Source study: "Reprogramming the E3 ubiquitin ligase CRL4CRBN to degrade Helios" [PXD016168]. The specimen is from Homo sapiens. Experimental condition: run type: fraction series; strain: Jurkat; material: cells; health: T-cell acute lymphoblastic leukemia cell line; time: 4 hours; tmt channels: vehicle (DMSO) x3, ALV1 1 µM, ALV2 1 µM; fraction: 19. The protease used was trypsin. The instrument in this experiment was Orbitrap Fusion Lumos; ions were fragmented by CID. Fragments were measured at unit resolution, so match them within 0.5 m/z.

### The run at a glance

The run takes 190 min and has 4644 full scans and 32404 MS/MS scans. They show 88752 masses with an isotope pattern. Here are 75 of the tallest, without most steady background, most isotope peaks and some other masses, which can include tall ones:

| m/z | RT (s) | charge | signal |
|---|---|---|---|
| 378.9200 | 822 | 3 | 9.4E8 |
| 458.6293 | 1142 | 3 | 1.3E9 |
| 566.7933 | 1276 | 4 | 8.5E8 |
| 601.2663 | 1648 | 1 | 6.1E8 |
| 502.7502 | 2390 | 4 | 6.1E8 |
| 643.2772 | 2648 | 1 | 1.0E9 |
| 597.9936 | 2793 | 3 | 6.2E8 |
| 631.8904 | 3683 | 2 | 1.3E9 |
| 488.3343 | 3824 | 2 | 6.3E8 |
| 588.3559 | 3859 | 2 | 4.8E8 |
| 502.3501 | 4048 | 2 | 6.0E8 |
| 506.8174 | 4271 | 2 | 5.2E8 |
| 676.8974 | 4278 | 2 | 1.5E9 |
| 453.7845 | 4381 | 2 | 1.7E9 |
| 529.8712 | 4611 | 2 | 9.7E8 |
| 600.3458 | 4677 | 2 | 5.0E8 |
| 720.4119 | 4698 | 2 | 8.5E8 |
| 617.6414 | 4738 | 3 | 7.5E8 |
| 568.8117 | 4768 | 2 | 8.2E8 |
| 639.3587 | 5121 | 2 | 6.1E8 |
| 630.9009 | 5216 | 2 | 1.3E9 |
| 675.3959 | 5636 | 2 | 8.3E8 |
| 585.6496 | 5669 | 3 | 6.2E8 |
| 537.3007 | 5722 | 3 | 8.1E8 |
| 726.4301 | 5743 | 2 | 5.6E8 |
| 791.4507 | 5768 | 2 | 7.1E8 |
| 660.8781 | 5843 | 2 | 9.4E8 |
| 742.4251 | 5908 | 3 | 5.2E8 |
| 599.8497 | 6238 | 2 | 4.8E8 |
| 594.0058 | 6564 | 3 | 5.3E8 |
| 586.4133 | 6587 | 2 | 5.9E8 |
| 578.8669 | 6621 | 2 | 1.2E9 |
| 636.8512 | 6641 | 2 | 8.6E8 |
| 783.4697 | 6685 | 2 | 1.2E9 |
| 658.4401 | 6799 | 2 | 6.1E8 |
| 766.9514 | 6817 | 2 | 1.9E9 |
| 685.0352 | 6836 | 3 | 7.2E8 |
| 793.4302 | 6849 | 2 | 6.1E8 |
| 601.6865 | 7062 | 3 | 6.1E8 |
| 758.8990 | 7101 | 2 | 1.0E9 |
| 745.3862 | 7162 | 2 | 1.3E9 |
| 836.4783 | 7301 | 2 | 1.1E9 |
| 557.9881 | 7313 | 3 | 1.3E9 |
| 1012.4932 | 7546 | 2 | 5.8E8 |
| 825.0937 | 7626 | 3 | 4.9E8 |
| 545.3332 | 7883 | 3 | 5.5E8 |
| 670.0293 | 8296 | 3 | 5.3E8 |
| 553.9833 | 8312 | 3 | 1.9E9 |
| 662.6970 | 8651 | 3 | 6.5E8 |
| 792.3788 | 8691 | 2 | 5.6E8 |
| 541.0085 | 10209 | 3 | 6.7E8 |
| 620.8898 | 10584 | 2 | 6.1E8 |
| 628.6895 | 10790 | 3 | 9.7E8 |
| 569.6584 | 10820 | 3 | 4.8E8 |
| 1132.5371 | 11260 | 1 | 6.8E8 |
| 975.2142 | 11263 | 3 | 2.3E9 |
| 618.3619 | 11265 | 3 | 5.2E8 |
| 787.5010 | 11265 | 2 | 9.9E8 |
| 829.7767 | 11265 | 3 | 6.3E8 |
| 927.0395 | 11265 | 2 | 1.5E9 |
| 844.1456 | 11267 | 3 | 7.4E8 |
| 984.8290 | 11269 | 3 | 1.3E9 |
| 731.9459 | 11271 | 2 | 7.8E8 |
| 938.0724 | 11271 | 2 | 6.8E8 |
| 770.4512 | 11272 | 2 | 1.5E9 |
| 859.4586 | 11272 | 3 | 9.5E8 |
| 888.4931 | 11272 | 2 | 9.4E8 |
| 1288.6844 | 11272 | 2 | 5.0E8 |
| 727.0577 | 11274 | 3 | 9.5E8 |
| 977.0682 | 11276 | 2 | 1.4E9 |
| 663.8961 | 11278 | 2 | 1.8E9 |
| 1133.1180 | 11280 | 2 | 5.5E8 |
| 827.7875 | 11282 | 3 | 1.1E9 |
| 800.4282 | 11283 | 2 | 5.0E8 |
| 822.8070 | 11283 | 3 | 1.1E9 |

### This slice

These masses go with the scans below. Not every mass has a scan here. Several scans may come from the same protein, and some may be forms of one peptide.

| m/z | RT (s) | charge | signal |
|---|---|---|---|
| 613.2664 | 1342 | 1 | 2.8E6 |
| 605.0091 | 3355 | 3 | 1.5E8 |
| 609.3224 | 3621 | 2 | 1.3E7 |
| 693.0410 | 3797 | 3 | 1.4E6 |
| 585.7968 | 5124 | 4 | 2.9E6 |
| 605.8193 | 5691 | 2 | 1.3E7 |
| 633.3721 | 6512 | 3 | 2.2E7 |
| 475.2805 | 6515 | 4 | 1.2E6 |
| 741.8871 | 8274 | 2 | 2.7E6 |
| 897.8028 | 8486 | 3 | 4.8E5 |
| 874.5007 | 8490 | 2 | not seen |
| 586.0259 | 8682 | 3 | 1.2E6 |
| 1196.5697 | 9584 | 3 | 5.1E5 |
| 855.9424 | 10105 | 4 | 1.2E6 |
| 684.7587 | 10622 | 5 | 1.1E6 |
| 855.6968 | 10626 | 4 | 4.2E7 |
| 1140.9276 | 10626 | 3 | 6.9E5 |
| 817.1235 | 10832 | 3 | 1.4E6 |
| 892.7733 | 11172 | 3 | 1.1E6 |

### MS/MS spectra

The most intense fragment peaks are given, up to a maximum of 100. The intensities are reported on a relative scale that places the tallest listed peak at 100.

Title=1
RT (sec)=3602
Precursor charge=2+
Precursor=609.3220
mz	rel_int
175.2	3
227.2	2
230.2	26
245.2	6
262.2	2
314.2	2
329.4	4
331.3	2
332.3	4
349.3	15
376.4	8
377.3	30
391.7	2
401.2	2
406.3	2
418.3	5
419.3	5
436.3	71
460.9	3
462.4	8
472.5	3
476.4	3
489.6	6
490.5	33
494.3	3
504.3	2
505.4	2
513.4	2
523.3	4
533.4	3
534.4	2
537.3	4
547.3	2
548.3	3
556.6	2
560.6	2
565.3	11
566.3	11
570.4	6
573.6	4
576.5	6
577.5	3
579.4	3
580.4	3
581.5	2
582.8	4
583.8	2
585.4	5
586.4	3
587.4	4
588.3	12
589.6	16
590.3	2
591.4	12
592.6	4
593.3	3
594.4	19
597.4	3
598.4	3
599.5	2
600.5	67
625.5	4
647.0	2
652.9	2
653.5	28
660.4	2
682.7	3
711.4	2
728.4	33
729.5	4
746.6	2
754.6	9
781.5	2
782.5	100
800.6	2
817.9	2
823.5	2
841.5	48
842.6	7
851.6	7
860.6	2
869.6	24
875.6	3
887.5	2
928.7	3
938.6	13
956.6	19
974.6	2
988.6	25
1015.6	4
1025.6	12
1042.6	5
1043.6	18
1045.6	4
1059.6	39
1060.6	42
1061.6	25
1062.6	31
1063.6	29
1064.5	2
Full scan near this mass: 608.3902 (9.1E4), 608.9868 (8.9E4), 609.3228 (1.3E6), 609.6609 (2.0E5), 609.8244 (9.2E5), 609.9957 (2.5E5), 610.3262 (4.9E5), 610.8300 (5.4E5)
Fragment assignments:
m/z 782.5: b4
m/z 436.3: y4
m/z 600.5: precursor-H2O^2
m/z 841.5: y7
m/z 490.5: b2
m/z 728.4: y6
m/z 377.3: b1
m/z 653.5: b3
m/z 869.6: b5
m/z 956.6: b6
m/z 1043.6: b7
m/z 349.3: y3 or a1
m/z 938.6: b6-H2O
m/z 1025.6: b7-H2O
m/z 565.3: y5
m/z 754.6: a4
m/z 462.4: a2
m/z 842.6: y7 M+1
m/z 851.6: b5-H2O
m/z 419.3: y4-NH3
m/z 418.3: y4-H2O
m/z 625.5: a3
m/z 1015.6: a7
m/z 332.3: y3-NH3
m/z 729.5: y6 M+1
m/z 472.5: b2-H2O
m/z 928.7: a6
m/z 548.3: y5-NH3
m/z 175.2: y1
m/z 262.2: y2
m/z 823.5: y7-H2O
m/z 547.3: y5-H2O
Assignment: (+229.16)-FLYESSSR
Match confidence: 99%

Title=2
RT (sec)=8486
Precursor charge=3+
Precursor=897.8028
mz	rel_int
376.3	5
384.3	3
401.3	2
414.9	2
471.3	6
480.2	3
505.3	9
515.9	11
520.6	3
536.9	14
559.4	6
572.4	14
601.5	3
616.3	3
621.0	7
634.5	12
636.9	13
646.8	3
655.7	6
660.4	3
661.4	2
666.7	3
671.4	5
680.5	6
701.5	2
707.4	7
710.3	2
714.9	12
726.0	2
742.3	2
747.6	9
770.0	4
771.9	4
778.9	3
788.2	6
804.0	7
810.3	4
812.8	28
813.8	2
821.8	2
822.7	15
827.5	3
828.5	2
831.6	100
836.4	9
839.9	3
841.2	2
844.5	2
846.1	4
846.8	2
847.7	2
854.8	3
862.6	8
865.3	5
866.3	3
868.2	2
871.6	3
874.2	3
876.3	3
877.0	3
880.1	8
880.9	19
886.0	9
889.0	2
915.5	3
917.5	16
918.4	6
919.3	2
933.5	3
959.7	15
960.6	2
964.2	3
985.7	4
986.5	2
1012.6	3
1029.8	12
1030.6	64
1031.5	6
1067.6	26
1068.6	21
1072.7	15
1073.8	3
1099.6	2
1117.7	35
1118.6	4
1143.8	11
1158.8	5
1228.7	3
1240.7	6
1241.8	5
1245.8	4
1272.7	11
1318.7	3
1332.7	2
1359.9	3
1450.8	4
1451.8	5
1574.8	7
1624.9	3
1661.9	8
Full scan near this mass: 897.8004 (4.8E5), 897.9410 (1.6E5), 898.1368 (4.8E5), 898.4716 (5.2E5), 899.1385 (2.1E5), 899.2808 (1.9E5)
Fragment assignments:
m/z 831.6: b13^2
m/z 1030.6: y7
m/z 1117.7: y8
m/z 959.7: b6
m/z 1072.7: b7
m/z 822.7: b13-H2O^2
m/z 572.4: b8^2
m/z 536.9: b7^2
m/z 636.9: b9^2
m/z 634.5: y3
m/z 714.9: b11-H2O^2
m/z 1029.8: b17^2
m/z 515.9: y7^2
m/z 1272.7: b9
m/z 1143.8: b8
m/z 747.6: y4
m/z 505.3: y2
m/z 1661.9: b13
m/z 862.6: y5
m/z 1574.8: b12
m/z 471.3: b2
m/z 1031.5: y7 M+1
m/z 376.3: y1
m/z 1245.8: y9
m/z 1118.6: y8 M+1
m/z 1359.9: b10
m/z 1073.8: b7 M+1
m/z 933.5: y6
m/z 1332.7: y10
m/z 960.6: b6 M+1
Assignment: (+229.16)-QIC(+57.02)QSILAESSQSPADLEEK(+229.16)
Match confidence: 99%

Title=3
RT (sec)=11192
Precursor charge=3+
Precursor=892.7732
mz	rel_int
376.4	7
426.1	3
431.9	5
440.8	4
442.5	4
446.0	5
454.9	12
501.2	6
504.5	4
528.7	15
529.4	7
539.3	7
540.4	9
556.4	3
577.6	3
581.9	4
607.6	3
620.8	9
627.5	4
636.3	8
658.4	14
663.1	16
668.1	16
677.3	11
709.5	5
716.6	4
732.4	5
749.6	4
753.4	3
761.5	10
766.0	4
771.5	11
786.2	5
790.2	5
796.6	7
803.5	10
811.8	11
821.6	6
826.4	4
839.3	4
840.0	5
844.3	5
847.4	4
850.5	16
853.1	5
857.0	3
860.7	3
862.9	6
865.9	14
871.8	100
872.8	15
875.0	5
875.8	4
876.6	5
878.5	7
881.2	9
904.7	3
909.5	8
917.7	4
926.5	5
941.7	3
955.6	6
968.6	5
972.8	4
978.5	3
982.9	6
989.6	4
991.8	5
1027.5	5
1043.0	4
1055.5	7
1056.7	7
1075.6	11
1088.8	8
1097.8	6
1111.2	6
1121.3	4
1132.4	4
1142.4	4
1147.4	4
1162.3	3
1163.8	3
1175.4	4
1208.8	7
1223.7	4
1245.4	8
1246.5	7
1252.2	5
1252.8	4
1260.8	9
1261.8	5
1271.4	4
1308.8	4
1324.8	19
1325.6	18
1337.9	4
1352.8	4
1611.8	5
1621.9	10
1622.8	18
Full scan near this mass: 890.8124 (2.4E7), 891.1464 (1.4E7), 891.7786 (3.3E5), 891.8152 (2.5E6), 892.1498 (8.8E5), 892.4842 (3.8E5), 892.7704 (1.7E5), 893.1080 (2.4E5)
Fragment assignments:
m/z 1324.8: y11
m/z 668.1: b10-H2O^2 or y17-H2O^3
m/z 663.1: y11^2
m/z 528.7: b7^2
m/z 658.4: b4
m/z 454.9: b6^2
m/z 771.5: b5
m/z 677.3: b10^2
m/z 811.8: y14^2
m/z 803.5: y7-NH3
m/z 1621.9: y14
m/z 620.8: b9^2
m/z 636.3: y16^3
m/z 1088.8: b17^2
m/z 1055.5: b7
m/z 529.4: b3
m/z 1352.8: b10
Assignment: (+229.16)-LADELHM(+15.99)PSLPEM(+15.99)MFGDNVLR
Match confidence: 65%
Other possibilities: (+229.16)-LADELHM(+15.99)PSLPEMM(+15.99)FGDNVLR, probability 30%

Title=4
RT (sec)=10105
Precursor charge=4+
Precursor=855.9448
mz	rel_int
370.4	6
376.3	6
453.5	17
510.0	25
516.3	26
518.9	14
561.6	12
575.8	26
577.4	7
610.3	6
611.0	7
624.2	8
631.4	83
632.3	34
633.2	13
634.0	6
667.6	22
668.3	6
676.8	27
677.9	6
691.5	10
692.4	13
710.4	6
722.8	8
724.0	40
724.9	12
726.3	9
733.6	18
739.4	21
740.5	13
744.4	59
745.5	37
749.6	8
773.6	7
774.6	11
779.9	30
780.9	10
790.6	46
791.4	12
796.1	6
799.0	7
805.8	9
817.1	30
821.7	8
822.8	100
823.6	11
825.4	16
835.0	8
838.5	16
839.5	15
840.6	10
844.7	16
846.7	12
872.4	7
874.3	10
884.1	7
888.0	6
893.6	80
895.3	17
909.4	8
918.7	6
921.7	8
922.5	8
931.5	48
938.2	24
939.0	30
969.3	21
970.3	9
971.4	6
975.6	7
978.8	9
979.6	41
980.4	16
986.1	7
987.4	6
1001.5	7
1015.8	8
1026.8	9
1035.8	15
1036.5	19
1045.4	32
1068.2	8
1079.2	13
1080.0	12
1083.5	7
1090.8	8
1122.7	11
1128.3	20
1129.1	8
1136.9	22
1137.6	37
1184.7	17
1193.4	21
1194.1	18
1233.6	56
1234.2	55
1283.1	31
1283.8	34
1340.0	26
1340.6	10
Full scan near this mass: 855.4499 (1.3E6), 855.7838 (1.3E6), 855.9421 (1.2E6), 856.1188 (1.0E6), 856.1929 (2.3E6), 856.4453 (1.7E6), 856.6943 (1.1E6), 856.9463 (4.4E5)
Fragment assignments:
m/z 822.8: b20^3
m/z 631.4: y5
m/z 744.4: y6
m/z 1233.6: b20^2
m/z 790.6: b13^2
m/z 745.5: y6 M+1
m/z 632.3: y5 M+1
m/z 1283.1: b21^2
m/z 516.3: y4
m/z 1136.9: y19^2
m/z 1193.4: y20^2
m/z 739.4: b5
m/z 1036.5: b8
m/z 1035.8: y17^2
m/z 518.9: b8^2
m/z 1079.2: y18^2
m/z 1090.8: b18^2
m/z 921.7: y15^2
m/z 370.4: b5^2
Assignment: (+229.16)-HAVSDPSILDSLDLNEDEREVLIN(+0.98)NINR
Match confidence: 75%
Other possibilities: (+229.16)-HAVSDPSILDSLDLNEDEREVLINN(+0.98)INR, probability 10%; (+229.16)-HAVSDPSILDSLDLNEDEREVLINNIN(+0.98)R, probability 10%; (+229.16)-HAVSDPSILDSLDLN(+0.98)EDEREVLINNINR, probability 5%

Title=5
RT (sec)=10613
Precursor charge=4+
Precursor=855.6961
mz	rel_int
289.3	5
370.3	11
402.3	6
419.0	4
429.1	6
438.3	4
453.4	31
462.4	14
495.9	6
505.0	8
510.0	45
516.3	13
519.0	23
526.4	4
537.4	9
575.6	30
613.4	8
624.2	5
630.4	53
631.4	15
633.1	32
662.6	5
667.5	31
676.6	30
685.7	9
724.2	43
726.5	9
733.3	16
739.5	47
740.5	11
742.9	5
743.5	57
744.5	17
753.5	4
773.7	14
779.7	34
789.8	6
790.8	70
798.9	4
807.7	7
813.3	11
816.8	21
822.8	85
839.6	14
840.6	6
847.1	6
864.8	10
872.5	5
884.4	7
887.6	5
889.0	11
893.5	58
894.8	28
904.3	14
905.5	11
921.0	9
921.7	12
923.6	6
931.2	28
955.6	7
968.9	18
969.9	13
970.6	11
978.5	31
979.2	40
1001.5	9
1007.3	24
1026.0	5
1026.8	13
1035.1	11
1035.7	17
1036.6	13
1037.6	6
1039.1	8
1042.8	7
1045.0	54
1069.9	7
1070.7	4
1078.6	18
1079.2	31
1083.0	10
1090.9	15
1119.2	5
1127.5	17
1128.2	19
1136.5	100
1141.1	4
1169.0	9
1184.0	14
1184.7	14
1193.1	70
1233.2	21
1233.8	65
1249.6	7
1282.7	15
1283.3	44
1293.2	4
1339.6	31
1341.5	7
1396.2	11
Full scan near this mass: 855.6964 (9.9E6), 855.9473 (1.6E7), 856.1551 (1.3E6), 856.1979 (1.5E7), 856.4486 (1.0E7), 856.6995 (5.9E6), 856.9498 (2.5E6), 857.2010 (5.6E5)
Fragment assignments:
m/z 1136.5: y19^2
m/z 822.8: b20^3
m/z 790.8: b13^2
m/z 1193.1: y20^2
m/z 893.5: b22^3
m/z 743.5: y6
m/z 1045.0: b26^3
m/z 630.4: y5
m/z 739.5: b5
m/z 779.7: b19^3
m/z 633.1: b10^2
m/z 1339.6: b22^2
m/z 978.5: y16^2
m/z 676.6: b11^2
m/z 575.6: b9^2
m/z 931.2: b23^3
m/z 1007.3: b25^3
m/z 519.0: b8^2
m/z 1233.2: b20^2
m/z 968.9: b16^2 or b24^3
m/z 1078.6: y18^2
m/z 744.5: y6 M+1
m/z 733.3: b12^2
m/z 1282.7: b21^2
m/z 1090.9: b18^2
m/z 631.4: y5 M+1
m/z 839.6: y7-NH3
m/z 904.3: b15^2
m/z 462.4: b7^2
m/z 516.3: y4
m/z 1035.1: y17^2
m/z 1396.2: b23^2
m/z 370.3: b5^2
m/z 740.5: b5 M+1
m/z 864.8: y14^2
m/z 921.0: y15^2
m/z 685.7: y11^2
m/z 537.4: b3
m/z 726.5: y6-NH3
m/z 1169.0: b19^2
m/z 613.4: y5-NH3
m/z 807.7: y13^2
m/z 1341.5: y23^2
m/z 955.6: y8
m/z 847.1: b14^2
m/z 402.3: y3
m/z 923.6: b7
m/z 840.6: y7-NH3 M+1
m/z 289.3: y2
m/z 438.3: b2
m/z 419.0: b6^2
Assignment: (+229.16)-HAVSDPSILDSLDLNEDEREVLINNINR
Match confidence: 99%

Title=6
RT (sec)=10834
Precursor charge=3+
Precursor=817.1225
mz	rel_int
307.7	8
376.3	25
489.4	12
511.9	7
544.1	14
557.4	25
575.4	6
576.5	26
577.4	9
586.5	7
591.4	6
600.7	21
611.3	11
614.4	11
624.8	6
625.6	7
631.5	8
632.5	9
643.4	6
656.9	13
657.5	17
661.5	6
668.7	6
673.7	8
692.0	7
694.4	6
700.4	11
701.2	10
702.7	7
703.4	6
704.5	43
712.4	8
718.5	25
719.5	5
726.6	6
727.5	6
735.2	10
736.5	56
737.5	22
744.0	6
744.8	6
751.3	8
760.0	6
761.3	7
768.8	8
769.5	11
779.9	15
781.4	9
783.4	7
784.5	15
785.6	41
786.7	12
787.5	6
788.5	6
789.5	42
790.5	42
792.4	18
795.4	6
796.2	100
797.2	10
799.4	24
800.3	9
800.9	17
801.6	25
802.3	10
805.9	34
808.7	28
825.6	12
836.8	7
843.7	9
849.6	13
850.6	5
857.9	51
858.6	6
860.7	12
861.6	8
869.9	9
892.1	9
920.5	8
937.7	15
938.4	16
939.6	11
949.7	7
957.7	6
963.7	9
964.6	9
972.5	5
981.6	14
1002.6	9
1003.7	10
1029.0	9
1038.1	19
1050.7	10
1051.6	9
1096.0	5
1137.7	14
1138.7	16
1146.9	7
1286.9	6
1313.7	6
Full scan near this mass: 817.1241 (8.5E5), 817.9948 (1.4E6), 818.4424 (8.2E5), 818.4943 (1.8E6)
Fragment assignments:
m/z 736.5: y4
m/z 857.9: b13^2
m/z 576.5: y3
m/z 718.5: y4-H2O
m/z 376.3: y1
m/z 737.5: y4 M+1
m/z 600.7: b8^2
m/z 800.9: b12^2
m/z 937.7: b14^2
m/z 1137.7: y8
m/z 544.1: b7^2
m/z 656.9: b9^2
m/z 849.6: y5
m/z 489.4: y2
m/z 860.7: b5
m/z 700.4: b10^2
m/z 939.6: b6-H2O
m/z 614.4: b3
m/z 1050.7: y7
m/z 735.2: b11-H2O^2
m/z 577.4: y3 M+1
m/z 963.7: y6
m/z 1051.6: y7 M+1
m/z 307.7: b3^2
m/z 861.6: b5 M+1
m/z 586.5: a3
m/z 795.4: y12^2
m/z 744.0: b11^2
m/z 957.7: b6
m/z 850.6: y5 M+1
Assignment: (+229.16)-RIDM(+15.99)VPELLSSNLC(+57.02)SLK(+229.16)
Match confidence: 99%

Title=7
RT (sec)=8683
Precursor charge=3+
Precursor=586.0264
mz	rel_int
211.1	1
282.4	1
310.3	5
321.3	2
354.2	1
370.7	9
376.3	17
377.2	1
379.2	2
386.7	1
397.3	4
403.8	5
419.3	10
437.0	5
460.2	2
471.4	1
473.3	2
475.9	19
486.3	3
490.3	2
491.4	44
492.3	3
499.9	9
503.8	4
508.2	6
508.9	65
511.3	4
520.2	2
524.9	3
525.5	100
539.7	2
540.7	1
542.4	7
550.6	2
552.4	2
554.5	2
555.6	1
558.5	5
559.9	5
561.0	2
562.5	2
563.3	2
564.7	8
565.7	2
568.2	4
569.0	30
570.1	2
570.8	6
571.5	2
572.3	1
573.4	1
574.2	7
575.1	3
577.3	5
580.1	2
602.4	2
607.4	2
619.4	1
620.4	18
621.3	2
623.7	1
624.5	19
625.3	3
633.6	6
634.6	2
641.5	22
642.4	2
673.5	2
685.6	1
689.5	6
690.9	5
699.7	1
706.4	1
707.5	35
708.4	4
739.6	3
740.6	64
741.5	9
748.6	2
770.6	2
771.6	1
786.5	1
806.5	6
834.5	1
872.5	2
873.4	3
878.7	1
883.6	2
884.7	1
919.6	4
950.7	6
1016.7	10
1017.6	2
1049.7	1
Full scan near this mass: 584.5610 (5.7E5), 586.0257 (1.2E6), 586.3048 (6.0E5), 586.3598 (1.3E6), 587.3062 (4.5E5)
Fragment assignments:
m/z 525.5: b9^2
m/z 508.9: y7^2
m/z 740.6: b6
m/z 491.4: y2
m/z 707.5: y4
m/z 569.0: b10^2
m/z 641.5: b5
m/z 475.9: b8^2
m/z 624.5: b11-H2O^2 or b5-NH3
m/z 620.4: y3
m/z 376.3: y1
m/z 1016.7: y7
m/z 419.3: b7^2
m/z 370.7: b6^2
m/z 499.9: y7-H2O^2
m/z 741.5: b6 M+1
m/z 542.4: b4
m/z 633.6: b11^2
m/z 689.5: y4-H2O
m/z 950.7: b8
m/z 806.5: y5
m/z 690.9: b12^2
m/z 558.5: y8^2
m/z 403.8: y5^2
m/z 708.4: y4 M+1
m/z 919.6: y6
m/z 492.3: y2 M+1
m/z 621.3: y3 M+1
m/z 1017.6: y7 M+1
m/z 642.4: b5 M+1
m/z 377.2: y1 M+1
Assignment: (+229.16)-AAVAVVPLVSEDK(+229.16)
Match confidence: 99%

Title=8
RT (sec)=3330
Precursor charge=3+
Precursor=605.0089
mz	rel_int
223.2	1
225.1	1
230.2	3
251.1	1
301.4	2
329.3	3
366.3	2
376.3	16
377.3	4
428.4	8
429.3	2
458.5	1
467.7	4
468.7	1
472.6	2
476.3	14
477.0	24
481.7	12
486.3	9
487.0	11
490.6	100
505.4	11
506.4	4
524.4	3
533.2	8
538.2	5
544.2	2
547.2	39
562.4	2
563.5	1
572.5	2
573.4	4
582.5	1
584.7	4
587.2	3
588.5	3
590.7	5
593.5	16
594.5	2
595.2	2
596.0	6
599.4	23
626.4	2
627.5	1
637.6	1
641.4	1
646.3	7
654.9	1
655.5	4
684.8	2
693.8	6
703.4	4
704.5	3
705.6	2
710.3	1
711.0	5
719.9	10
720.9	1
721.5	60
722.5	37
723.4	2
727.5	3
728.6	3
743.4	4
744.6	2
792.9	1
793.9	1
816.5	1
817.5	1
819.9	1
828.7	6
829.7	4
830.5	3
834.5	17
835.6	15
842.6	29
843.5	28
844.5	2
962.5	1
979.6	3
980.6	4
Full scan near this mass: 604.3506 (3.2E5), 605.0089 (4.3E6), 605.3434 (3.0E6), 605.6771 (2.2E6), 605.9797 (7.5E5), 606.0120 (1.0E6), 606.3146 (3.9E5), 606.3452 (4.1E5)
Fragment assignments:
m/z 490.6: b7^2
m/z 721.5: y4
m/z 547.2: b8^2
m/z 842.6: b6
m/z 599.4: precursor-H2O^3
m/z 834.5: y5
m/z 376.3: y1
m/z 505.4: y2
m/z 486.3: y6^2
m/z 428.4: b2
m/z 377.3: y1 M+1
m/z 506.4: y2 M+1
m/z 703.4: y4-H2O
m/z 727.5: b5
m/z 329.3: b1
m/z 979.6: b7
m/z 429.3: b2 M+1
Assignment: (+229.16)-VVPTTDHIDTEK(+229.16)
Match confidence: 99%

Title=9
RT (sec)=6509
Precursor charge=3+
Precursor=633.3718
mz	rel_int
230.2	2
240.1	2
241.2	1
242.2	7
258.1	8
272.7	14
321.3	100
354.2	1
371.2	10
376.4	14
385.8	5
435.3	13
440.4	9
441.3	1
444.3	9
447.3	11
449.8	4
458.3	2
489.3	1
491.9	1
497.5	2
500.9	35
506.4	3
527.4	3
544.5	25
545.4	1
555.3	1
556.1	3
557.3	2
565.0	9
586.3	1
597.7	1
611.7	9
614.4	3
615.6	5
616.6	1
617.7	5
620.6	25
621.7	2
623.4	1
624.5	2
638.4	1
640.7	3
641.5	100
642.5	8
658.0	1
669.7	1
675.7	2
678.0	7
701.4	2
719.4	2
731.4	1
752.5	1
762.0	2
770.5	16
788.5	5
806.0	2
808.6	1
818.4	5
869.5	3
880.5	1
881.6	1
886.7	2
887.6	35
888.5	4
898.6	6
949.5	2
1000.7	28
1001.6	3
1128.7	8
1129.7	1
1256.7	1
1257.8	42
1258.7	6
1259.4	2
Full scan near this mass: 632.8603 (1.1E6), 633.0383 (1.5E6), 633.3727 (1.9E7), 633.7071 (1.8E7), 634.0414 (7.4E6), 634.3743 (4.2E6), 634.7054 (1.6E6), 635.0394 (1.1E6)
Fragment assignments:
m/z 641.5: y4
m/z 321.3: y4^2
m/z 1257.8: b10
m/z 500.9: b8^2
m/z 887.6: b7
m/z 1000.7: b8
m/z 620.6: b10-H2O^2
m/z 544.5: y3
m/z 770.5: y5
m/z 272.7: y3^2
m/z 376.4: y1
m/z 435.3: b7-H2O^2
m/z 447.3: y2
m/z 565.0: b9^2
m/z 444.3: b7^2
m/z 440.4: b2
m/z 1128.7: b9
m/z 642.5: y4 M+1
m/z 1258.7: b10 M+1
m/z 898.6: y6
m/z 385.8: y5^2
m/z 788.5: b6
m/z 888.5: b7 M+1
m/z 449.8: y6^2
m/z 869.5: b7-H2O
m/z 506.4: y7^2
m/z 1001.6: b8 M+1
m/z 614.4: b4
m/z 701.4: b5
m/z 762.0: b13^2
m/z 1129.7: b9 M+1
m/z 545.4: y3 M+1
m/z 441.3: b2 M+1
Assignment: (+229.16)-PLSSSSVLQEPPAK(+229.16)
Match confidence: 99%

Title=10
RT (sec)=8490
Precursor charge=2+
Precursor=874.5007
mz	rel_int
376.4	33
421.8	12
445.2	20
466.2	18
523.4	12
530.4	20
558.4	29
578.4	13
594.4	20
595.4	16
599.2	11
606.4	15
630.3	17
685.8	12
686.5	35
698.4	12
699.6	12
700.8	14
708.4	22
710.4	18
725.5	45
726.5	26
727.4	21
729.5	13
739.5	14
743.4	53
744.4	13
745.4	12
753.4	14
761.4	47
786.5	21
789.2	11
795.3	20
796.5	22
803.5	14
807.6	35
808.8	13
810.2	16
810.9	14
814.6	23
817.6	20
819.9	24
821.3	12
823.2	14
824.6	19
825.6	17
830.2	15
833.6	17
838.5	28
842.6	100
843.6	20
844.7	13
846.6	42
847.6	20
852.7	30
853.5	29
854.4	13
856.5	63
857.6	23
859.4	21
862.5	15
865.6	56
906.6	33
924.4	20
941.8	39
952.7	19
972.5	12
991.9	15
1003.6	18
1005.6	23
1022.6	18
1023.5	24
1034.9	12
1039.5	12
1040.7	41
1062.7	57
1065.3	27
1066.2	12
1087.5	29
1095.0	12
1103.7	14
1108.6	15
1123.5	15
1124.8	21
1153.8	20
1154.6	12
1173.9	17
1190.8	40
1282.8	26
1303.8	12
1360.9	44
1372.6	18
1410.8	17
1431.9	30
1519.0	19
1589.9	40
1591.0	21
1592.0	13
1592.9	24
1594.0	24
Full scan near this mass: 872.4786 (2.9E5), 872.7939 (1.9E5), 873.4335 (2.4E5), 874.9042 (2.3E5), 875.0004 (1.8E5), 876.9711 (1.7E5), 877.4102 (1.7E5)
Fragment assignments:
m/z 842.6: b7
m/z 1062.7: y9
m/z 865.6: precursor-H2O^2
m/z 743.4: b6
m/z 725.5: b6-H2O
m/z 1360.9: y12
m/z 1040.7: b9
m/z 1190.8: y10
m/z 941.8: b8
m/z 807.6: y6
m/z 686.5: b5
m/z 906.6: y7
m/z 1431.9: y13
m/z 558.4: b4
m/z 1282.8: b11
m/z 1005.6: y8
m/z 708.4: y5
m/z 843.6: b7 M+1
m/z 530.4: a4
m/z 1153.8: b10
m/z 824.6: b7-H2O
m/z 1022.6: b9-H2O
m/z 466.2: y3
m/z 1410.8: b12
m/z 595.4: y4
m/z 578.4: y4-NH3
m/z 744.4: b6 M+1
m/z 1154.6: b10 M+1
m/z 1303.8: y11
Assignment: (+229.16)-SAGLQGVVVLEQYR
Match confidence: 99%

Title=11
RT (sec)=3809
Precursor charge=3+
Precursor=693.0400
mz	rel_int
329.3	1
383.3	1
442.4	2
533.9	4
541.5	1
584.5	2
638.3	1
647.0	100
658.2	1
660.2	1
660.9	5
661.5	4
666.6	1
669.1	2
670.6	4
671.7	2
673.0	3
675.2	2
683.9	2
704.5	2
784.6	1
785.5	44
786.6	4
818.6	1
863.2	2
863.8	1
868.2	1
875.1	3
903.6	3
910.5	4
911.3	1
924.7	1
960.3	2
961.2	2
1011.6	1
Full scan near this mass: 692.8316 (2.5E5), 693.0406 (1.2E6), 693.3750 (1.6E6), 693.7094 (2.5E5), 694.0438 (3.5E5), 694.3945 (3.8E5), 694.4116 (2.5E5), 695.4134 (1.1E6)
Fragment assignments:
m/z 647.0: y12^2
m/z 785.5: b5
m/z 670.6: b4
m/z 910.5: y9
m/z 786.6: b5 M+1
m/z 533.9: y10^2
m/z 903.6: b15^2
m/z 875.1: y16^2
m/z 704.5: y13^2
m/z 671.7: b4 M+1
m/z 911.3: y9 M+1
Assignment: (+229.16)-VLVEDPERPAC(+57.02)APAAPR
Match confidence: 99%

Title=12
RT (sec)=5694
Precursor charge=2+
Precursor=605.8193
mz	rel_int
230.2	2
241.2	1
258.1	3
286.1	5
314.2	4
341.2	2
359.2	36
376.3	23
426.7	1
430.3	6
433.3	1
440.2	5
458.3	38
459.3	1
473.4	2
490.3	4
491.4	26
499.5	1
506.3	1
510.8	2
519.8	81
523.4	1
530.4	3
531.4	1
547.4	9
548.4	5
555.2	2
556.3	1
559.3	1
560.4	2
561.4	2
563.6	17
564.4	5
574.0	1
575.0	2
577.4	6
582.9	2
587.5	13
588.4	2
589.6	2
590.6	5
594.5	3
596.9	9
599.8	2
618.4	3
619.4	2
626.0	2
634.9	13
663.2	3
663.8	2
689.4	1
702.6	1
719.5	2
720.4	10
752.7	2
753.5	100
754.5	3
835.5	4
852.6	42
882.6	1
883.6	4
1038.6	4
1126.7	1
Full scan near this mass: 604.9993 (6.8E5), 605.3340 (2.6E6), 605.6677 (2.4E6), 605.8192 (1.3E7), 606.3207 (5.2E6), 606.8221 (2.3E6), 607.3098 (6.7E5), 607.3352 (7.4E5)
Fragment assignments:
m/z 753.5: y4
m/z 519.8: y6^2
m/z 852.6: y5
m/z 458.3: b4
m/z 359.2: b3
m/z 491.4: y2
m/z 376.3: y1
m/z 587.5: b5-H2O
m/z 720.4: b6
m/z 596.9: precursor-H2O^2
m/z 430.3: a4
m/z 577.4: a5
m/z 440.2: b4-H2O
m/z 1038.6: y6
m/z 835.5: b7
m/z 754.5: y4 M+1
m/z 459.3: b4 M+1
Assignment: TAWVFDDK(+229.16)
Match confidence: 99%

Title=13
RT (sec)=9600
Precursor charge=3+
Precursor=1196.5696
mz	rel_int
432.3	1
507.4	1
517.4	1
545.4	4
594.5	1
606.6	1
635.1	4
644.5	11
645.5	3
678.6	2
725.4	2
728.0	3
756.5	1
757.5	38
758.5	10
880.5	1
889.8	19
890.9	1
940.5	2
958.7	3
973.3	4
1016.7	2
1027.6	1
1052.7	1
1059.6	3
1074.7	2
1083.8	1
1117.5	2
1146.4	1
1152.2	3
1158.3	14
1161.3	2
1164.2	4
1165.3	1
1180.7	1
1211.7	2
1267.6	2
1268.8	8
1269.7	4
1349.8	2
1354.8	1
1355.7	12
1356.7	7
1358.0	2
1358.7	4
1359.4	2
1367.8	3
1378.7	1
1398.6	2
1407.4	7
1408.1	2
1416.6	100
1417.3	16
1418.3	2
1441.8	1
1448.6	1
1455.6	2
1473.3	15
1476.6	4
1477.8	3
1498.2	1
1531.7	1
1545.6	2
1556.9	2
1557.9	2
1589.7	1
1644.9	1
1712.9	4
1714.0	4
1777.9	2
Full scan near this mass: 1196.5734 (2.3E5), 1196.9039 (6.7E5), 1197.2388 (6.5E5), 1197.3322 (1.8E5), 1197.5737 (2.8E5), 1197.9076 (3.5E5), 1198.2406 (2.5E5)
Fragment assignments:
m/z 1416.6: y25^2
m/z 757.5: b5
m/z 889.8: y15^2
m/z 1355.7: y11
m/z 644.5: b4
m/z 758.5: b5 M+1
m/z 1268.8: y22^2 or y10
m/z 1356.7: y11 M+1
m/z 1407.4: y25-H2O^2
m/z 1712.9: b15-H3PO4
m/z 545.4: b3
m/z 1714.0: b15-H3PO4 M+1
m/z 1358.7: y24-H2O^2
m/z 973.3: y16^2
m/z 635.1: y10^2
m/z 645.5: b4 M+1
m/z 728.0: y12^2
m/z 1016.7: y17^2
m/z 1556.9: b13
m/z 1161.3: y20^2
m/z 678.6: y11^2
m/z 1557.9: b13 M+1
m/z 1777.9: y15
m/z 1052.7: b8
m/z 432.3: b2
m/z 1354.8: b11
Assignment: (+229.16)-DSLVLPPTQSSSDSS(+79.97)PPEVSGPSSSQMSMK(+229.16)
Match confidence: 80%
Other possibilities: (+229.16)-DSLVLPPTQSSSDS(+79.97)SPPEVSGPSSSQMSMK(+229.16), probability 15%

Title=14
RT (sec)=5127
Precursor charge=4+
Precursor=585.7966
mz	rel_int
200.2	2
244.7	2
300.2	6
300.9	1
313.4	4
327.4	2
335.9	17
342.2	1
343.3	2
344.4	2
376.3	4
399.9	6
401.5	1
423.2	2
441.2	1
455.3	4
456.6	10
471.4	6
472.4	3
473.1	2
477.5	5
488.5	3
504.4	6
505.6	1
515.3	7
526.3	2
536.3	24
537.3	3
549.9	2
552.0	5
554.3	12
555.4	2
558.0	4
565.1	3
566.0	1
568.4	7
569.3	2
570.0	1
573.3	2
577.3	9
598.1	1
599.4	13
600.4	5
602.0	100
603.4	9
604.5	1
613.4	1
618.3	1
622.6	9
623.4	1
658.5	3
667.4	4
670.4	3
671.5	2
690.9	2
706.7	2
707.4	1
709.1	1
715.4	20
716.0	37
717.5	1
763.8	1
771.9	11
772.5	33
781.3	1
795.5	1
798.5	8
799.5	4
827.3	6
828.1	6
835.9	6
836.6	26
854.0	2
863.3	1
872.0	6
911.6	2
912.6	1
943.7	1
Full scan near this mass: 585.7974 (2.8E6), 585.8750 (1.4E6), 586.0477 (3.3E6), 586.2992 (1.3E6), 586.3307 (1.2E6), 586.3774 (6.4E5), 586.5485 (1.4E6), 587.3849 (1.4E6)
Fragment assignments:
m/z 715.4: y11^2
m/z 335.9: b4^2
m/z 599.4: b3
m/z 771.9: y12^2
m/z 456.6: b6^2
m/z 622.6: y10^2
m/z 798.5: b5
m/z 835.9: y13^2
m/z 471.4: b2
m/z 799.5: b5 M+1
m/z 670.4: b4
m/z 344.4: y5^2
m/z 911.6: b6
m/z 343.3: b1
m/z 671.5: b4 M+1
m/z 912.6: b6 M+1
Assignment: (+229.16)-LQQAQLWNFHTGSC(+57.02)QHR
Match confidence: 99%

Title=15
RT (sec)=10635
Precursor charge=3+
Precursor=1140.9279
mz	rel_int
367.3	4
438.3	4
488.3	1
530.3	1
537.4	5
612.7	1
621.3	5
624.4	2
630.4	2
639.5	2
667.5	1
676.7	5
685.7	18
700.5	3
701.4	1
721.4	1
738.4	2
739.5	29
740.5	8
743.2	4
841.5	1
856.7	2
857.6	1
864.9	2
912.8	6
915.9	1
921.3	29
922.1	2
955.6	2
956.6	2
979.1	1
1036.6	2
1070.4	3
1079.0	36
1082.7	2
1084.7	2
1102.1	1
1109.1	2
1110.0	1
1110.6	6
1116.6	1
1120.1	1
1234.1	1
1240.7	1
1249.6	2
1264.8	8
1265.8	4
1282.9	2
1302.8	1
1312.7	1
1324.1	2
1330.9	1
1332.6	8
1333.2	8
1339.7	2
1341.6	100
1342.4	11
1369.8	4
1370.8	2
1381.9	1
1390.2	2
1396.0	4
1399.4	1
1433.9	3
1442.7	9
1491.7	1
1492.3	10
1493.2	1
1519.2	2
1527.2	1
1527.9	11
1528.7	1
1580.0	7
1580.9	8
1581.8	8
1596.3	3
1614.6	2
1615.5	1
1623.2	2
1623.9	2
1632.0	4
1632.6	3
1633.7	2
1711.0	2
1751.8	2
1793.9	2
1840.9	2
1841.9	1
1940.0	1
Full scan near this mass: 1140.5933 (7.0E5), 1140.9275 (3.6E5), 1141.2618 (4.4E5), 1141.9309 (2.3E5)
Against scan 5, this peptide measures about 1.01 Da heavier. Shared peaks include scan 5's b2, b3, b5, y8, y11^2, y15^2, y18^2 and y23^2.
Fragment assignments:
m/z 1341.6: y23^2
m/z 1079.0: y18^2
m/z 921.3: y15^2
m/z 739.5: b5
m/z 685.7: y11^2
m/z 1527.9: y27^2
m/z 1492.3: y26^2
m/z 1442.7: y25^2
m/z 1580.9: b13 M+1
m/z 1264.8: b10
m/z 740.5: b5 M+1
m/z 1580.0: b13
m/z 537.4: b3
m/z 743.2: y12^2
m/z 1265.8: b10 M+1
m/z 1369.8: y11
m/z 367.3: b1
m/z 438.3: b2
m/z 1433.9: y25-H2O^2
m/z 955.6: y8
m/z 1623.9: b27^2
m/z 1370.8: y11 M+1
m/z 1036.6: b8
m/z 956.6: y8 M+1
Assignment: (+229.16)-HAVSDPSILDSLDLN(+0.98)EDEREVLINNINR
Match confidence: 85%
Other possibilities: none of these, probability 15%

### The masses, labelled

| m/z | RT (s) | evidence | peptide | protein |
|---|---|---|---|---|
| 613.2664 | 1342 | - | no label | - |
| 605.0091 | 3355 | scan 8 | (+229.16)-VVPTTDHIDTEK(+229.16) | TIPRL |
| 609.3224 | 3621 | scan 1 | (+229.16)-FLYESSSR | NCAPG2 |
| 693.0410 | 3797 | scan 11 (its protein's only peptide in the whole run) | (+229.16)-VLVEDPERPAC(+57.02)APAAPR | TRPM2 (rests on one peptide) |
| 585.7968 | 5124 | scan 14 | (+229.16)-LQQAQLWNFHTGSC(+57.02)QHR | KDM6B |
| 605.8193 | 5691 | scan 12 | TAWVFDDK(+229.16) | EIF2S1 |
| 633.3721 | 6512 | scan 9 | (+229.16)-PLSSSSVLQEPPAK(+229.16) | ZC3H11A (or a close relative) |
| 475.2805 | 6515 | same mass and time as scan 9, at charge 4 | (+229.16)-PLSSSSVLQEPPAK(+229.16) | ZC3H11A (or a close relative) |
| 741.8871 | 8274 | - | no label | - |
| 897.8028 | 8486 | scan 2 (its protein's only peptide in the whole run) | (+229.16)-QIC(+57.02)QSILAESSQSPADLEEK(+229.16) | USP18 (rests on one peptide) |
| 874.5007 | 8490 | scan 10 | (+229.16)-SAGLQGVVVLEQYR | KDM6B |
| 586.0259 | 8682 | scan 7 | (+229.16)-AAVAVVPLVSEDK(+229.16) | ZC3H11A |
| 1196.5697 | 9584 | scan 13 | (+229.16)-DSLVLPPTQSSSDSS(+79.97)PPEVSGPSSSQMSMK(+229.16) (site uncertain) | ZC3H11A (or a close relative) |
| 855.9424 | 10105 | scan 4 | (+229.16)-HAVSDPSILDSLDLNEDEREVLIN(+0.98)NINR (site uncertain) | EIF2S1 |
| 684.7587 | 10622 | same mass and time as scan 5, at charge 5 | (+229.16)-HAVSDPSILDSLDLNEDEREVLINNINR | EIF2S1 |
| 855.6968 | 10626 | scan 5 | (+229.16)-HAVSDPSILDSLDLNEDEREVLINNINR | EIF2S1 |
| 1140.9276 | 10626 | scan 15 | (+229.16)-HAVSDPSILDSLDLN(+0.98)EDEREVLINNINR | EIF2S1 |
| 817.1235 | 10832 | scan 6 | (+229.16)-RIDM(+15.99)VPELLSSNLC(+57.02)SLK(+229.16) | DIS3 |
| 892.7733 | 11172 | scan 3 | (+229.16)-LADELHM(+15.99)PSLPEM(+15.99)MFGDNVLR (site uncertain) | TIPRL |

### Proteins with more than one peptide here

- Scans 3 and 8: 2 peptides of TIP41-like protein (TIPRL, O75663). These scans cover residues 36-56 and 129-140 of its 272 residues.
- Scans 4, 5, 12 and 15: 2 peptides of Eukaryotic translation initiation factor 2 subunit 1 (EIF2S1, P05198). These scans cover residues 134-141 and 155-182 of its 315 residues.
- Scans 7, 9 and 13: 3 peptides of Zinc finger CCCH domain-containing protein 11A (ZC3H11A, O75152). These scans cover residues 685-698, 700-712 and 724-753 of its 810 residues. 2 of the peptides could also come from a close relative.
- Scans 10 and 14: 2 peptides of Lysine-specific demethylase 6B (KDM6B, O15054). These scans cover residues 150-166 and 1610-1623 of its 1643 residues.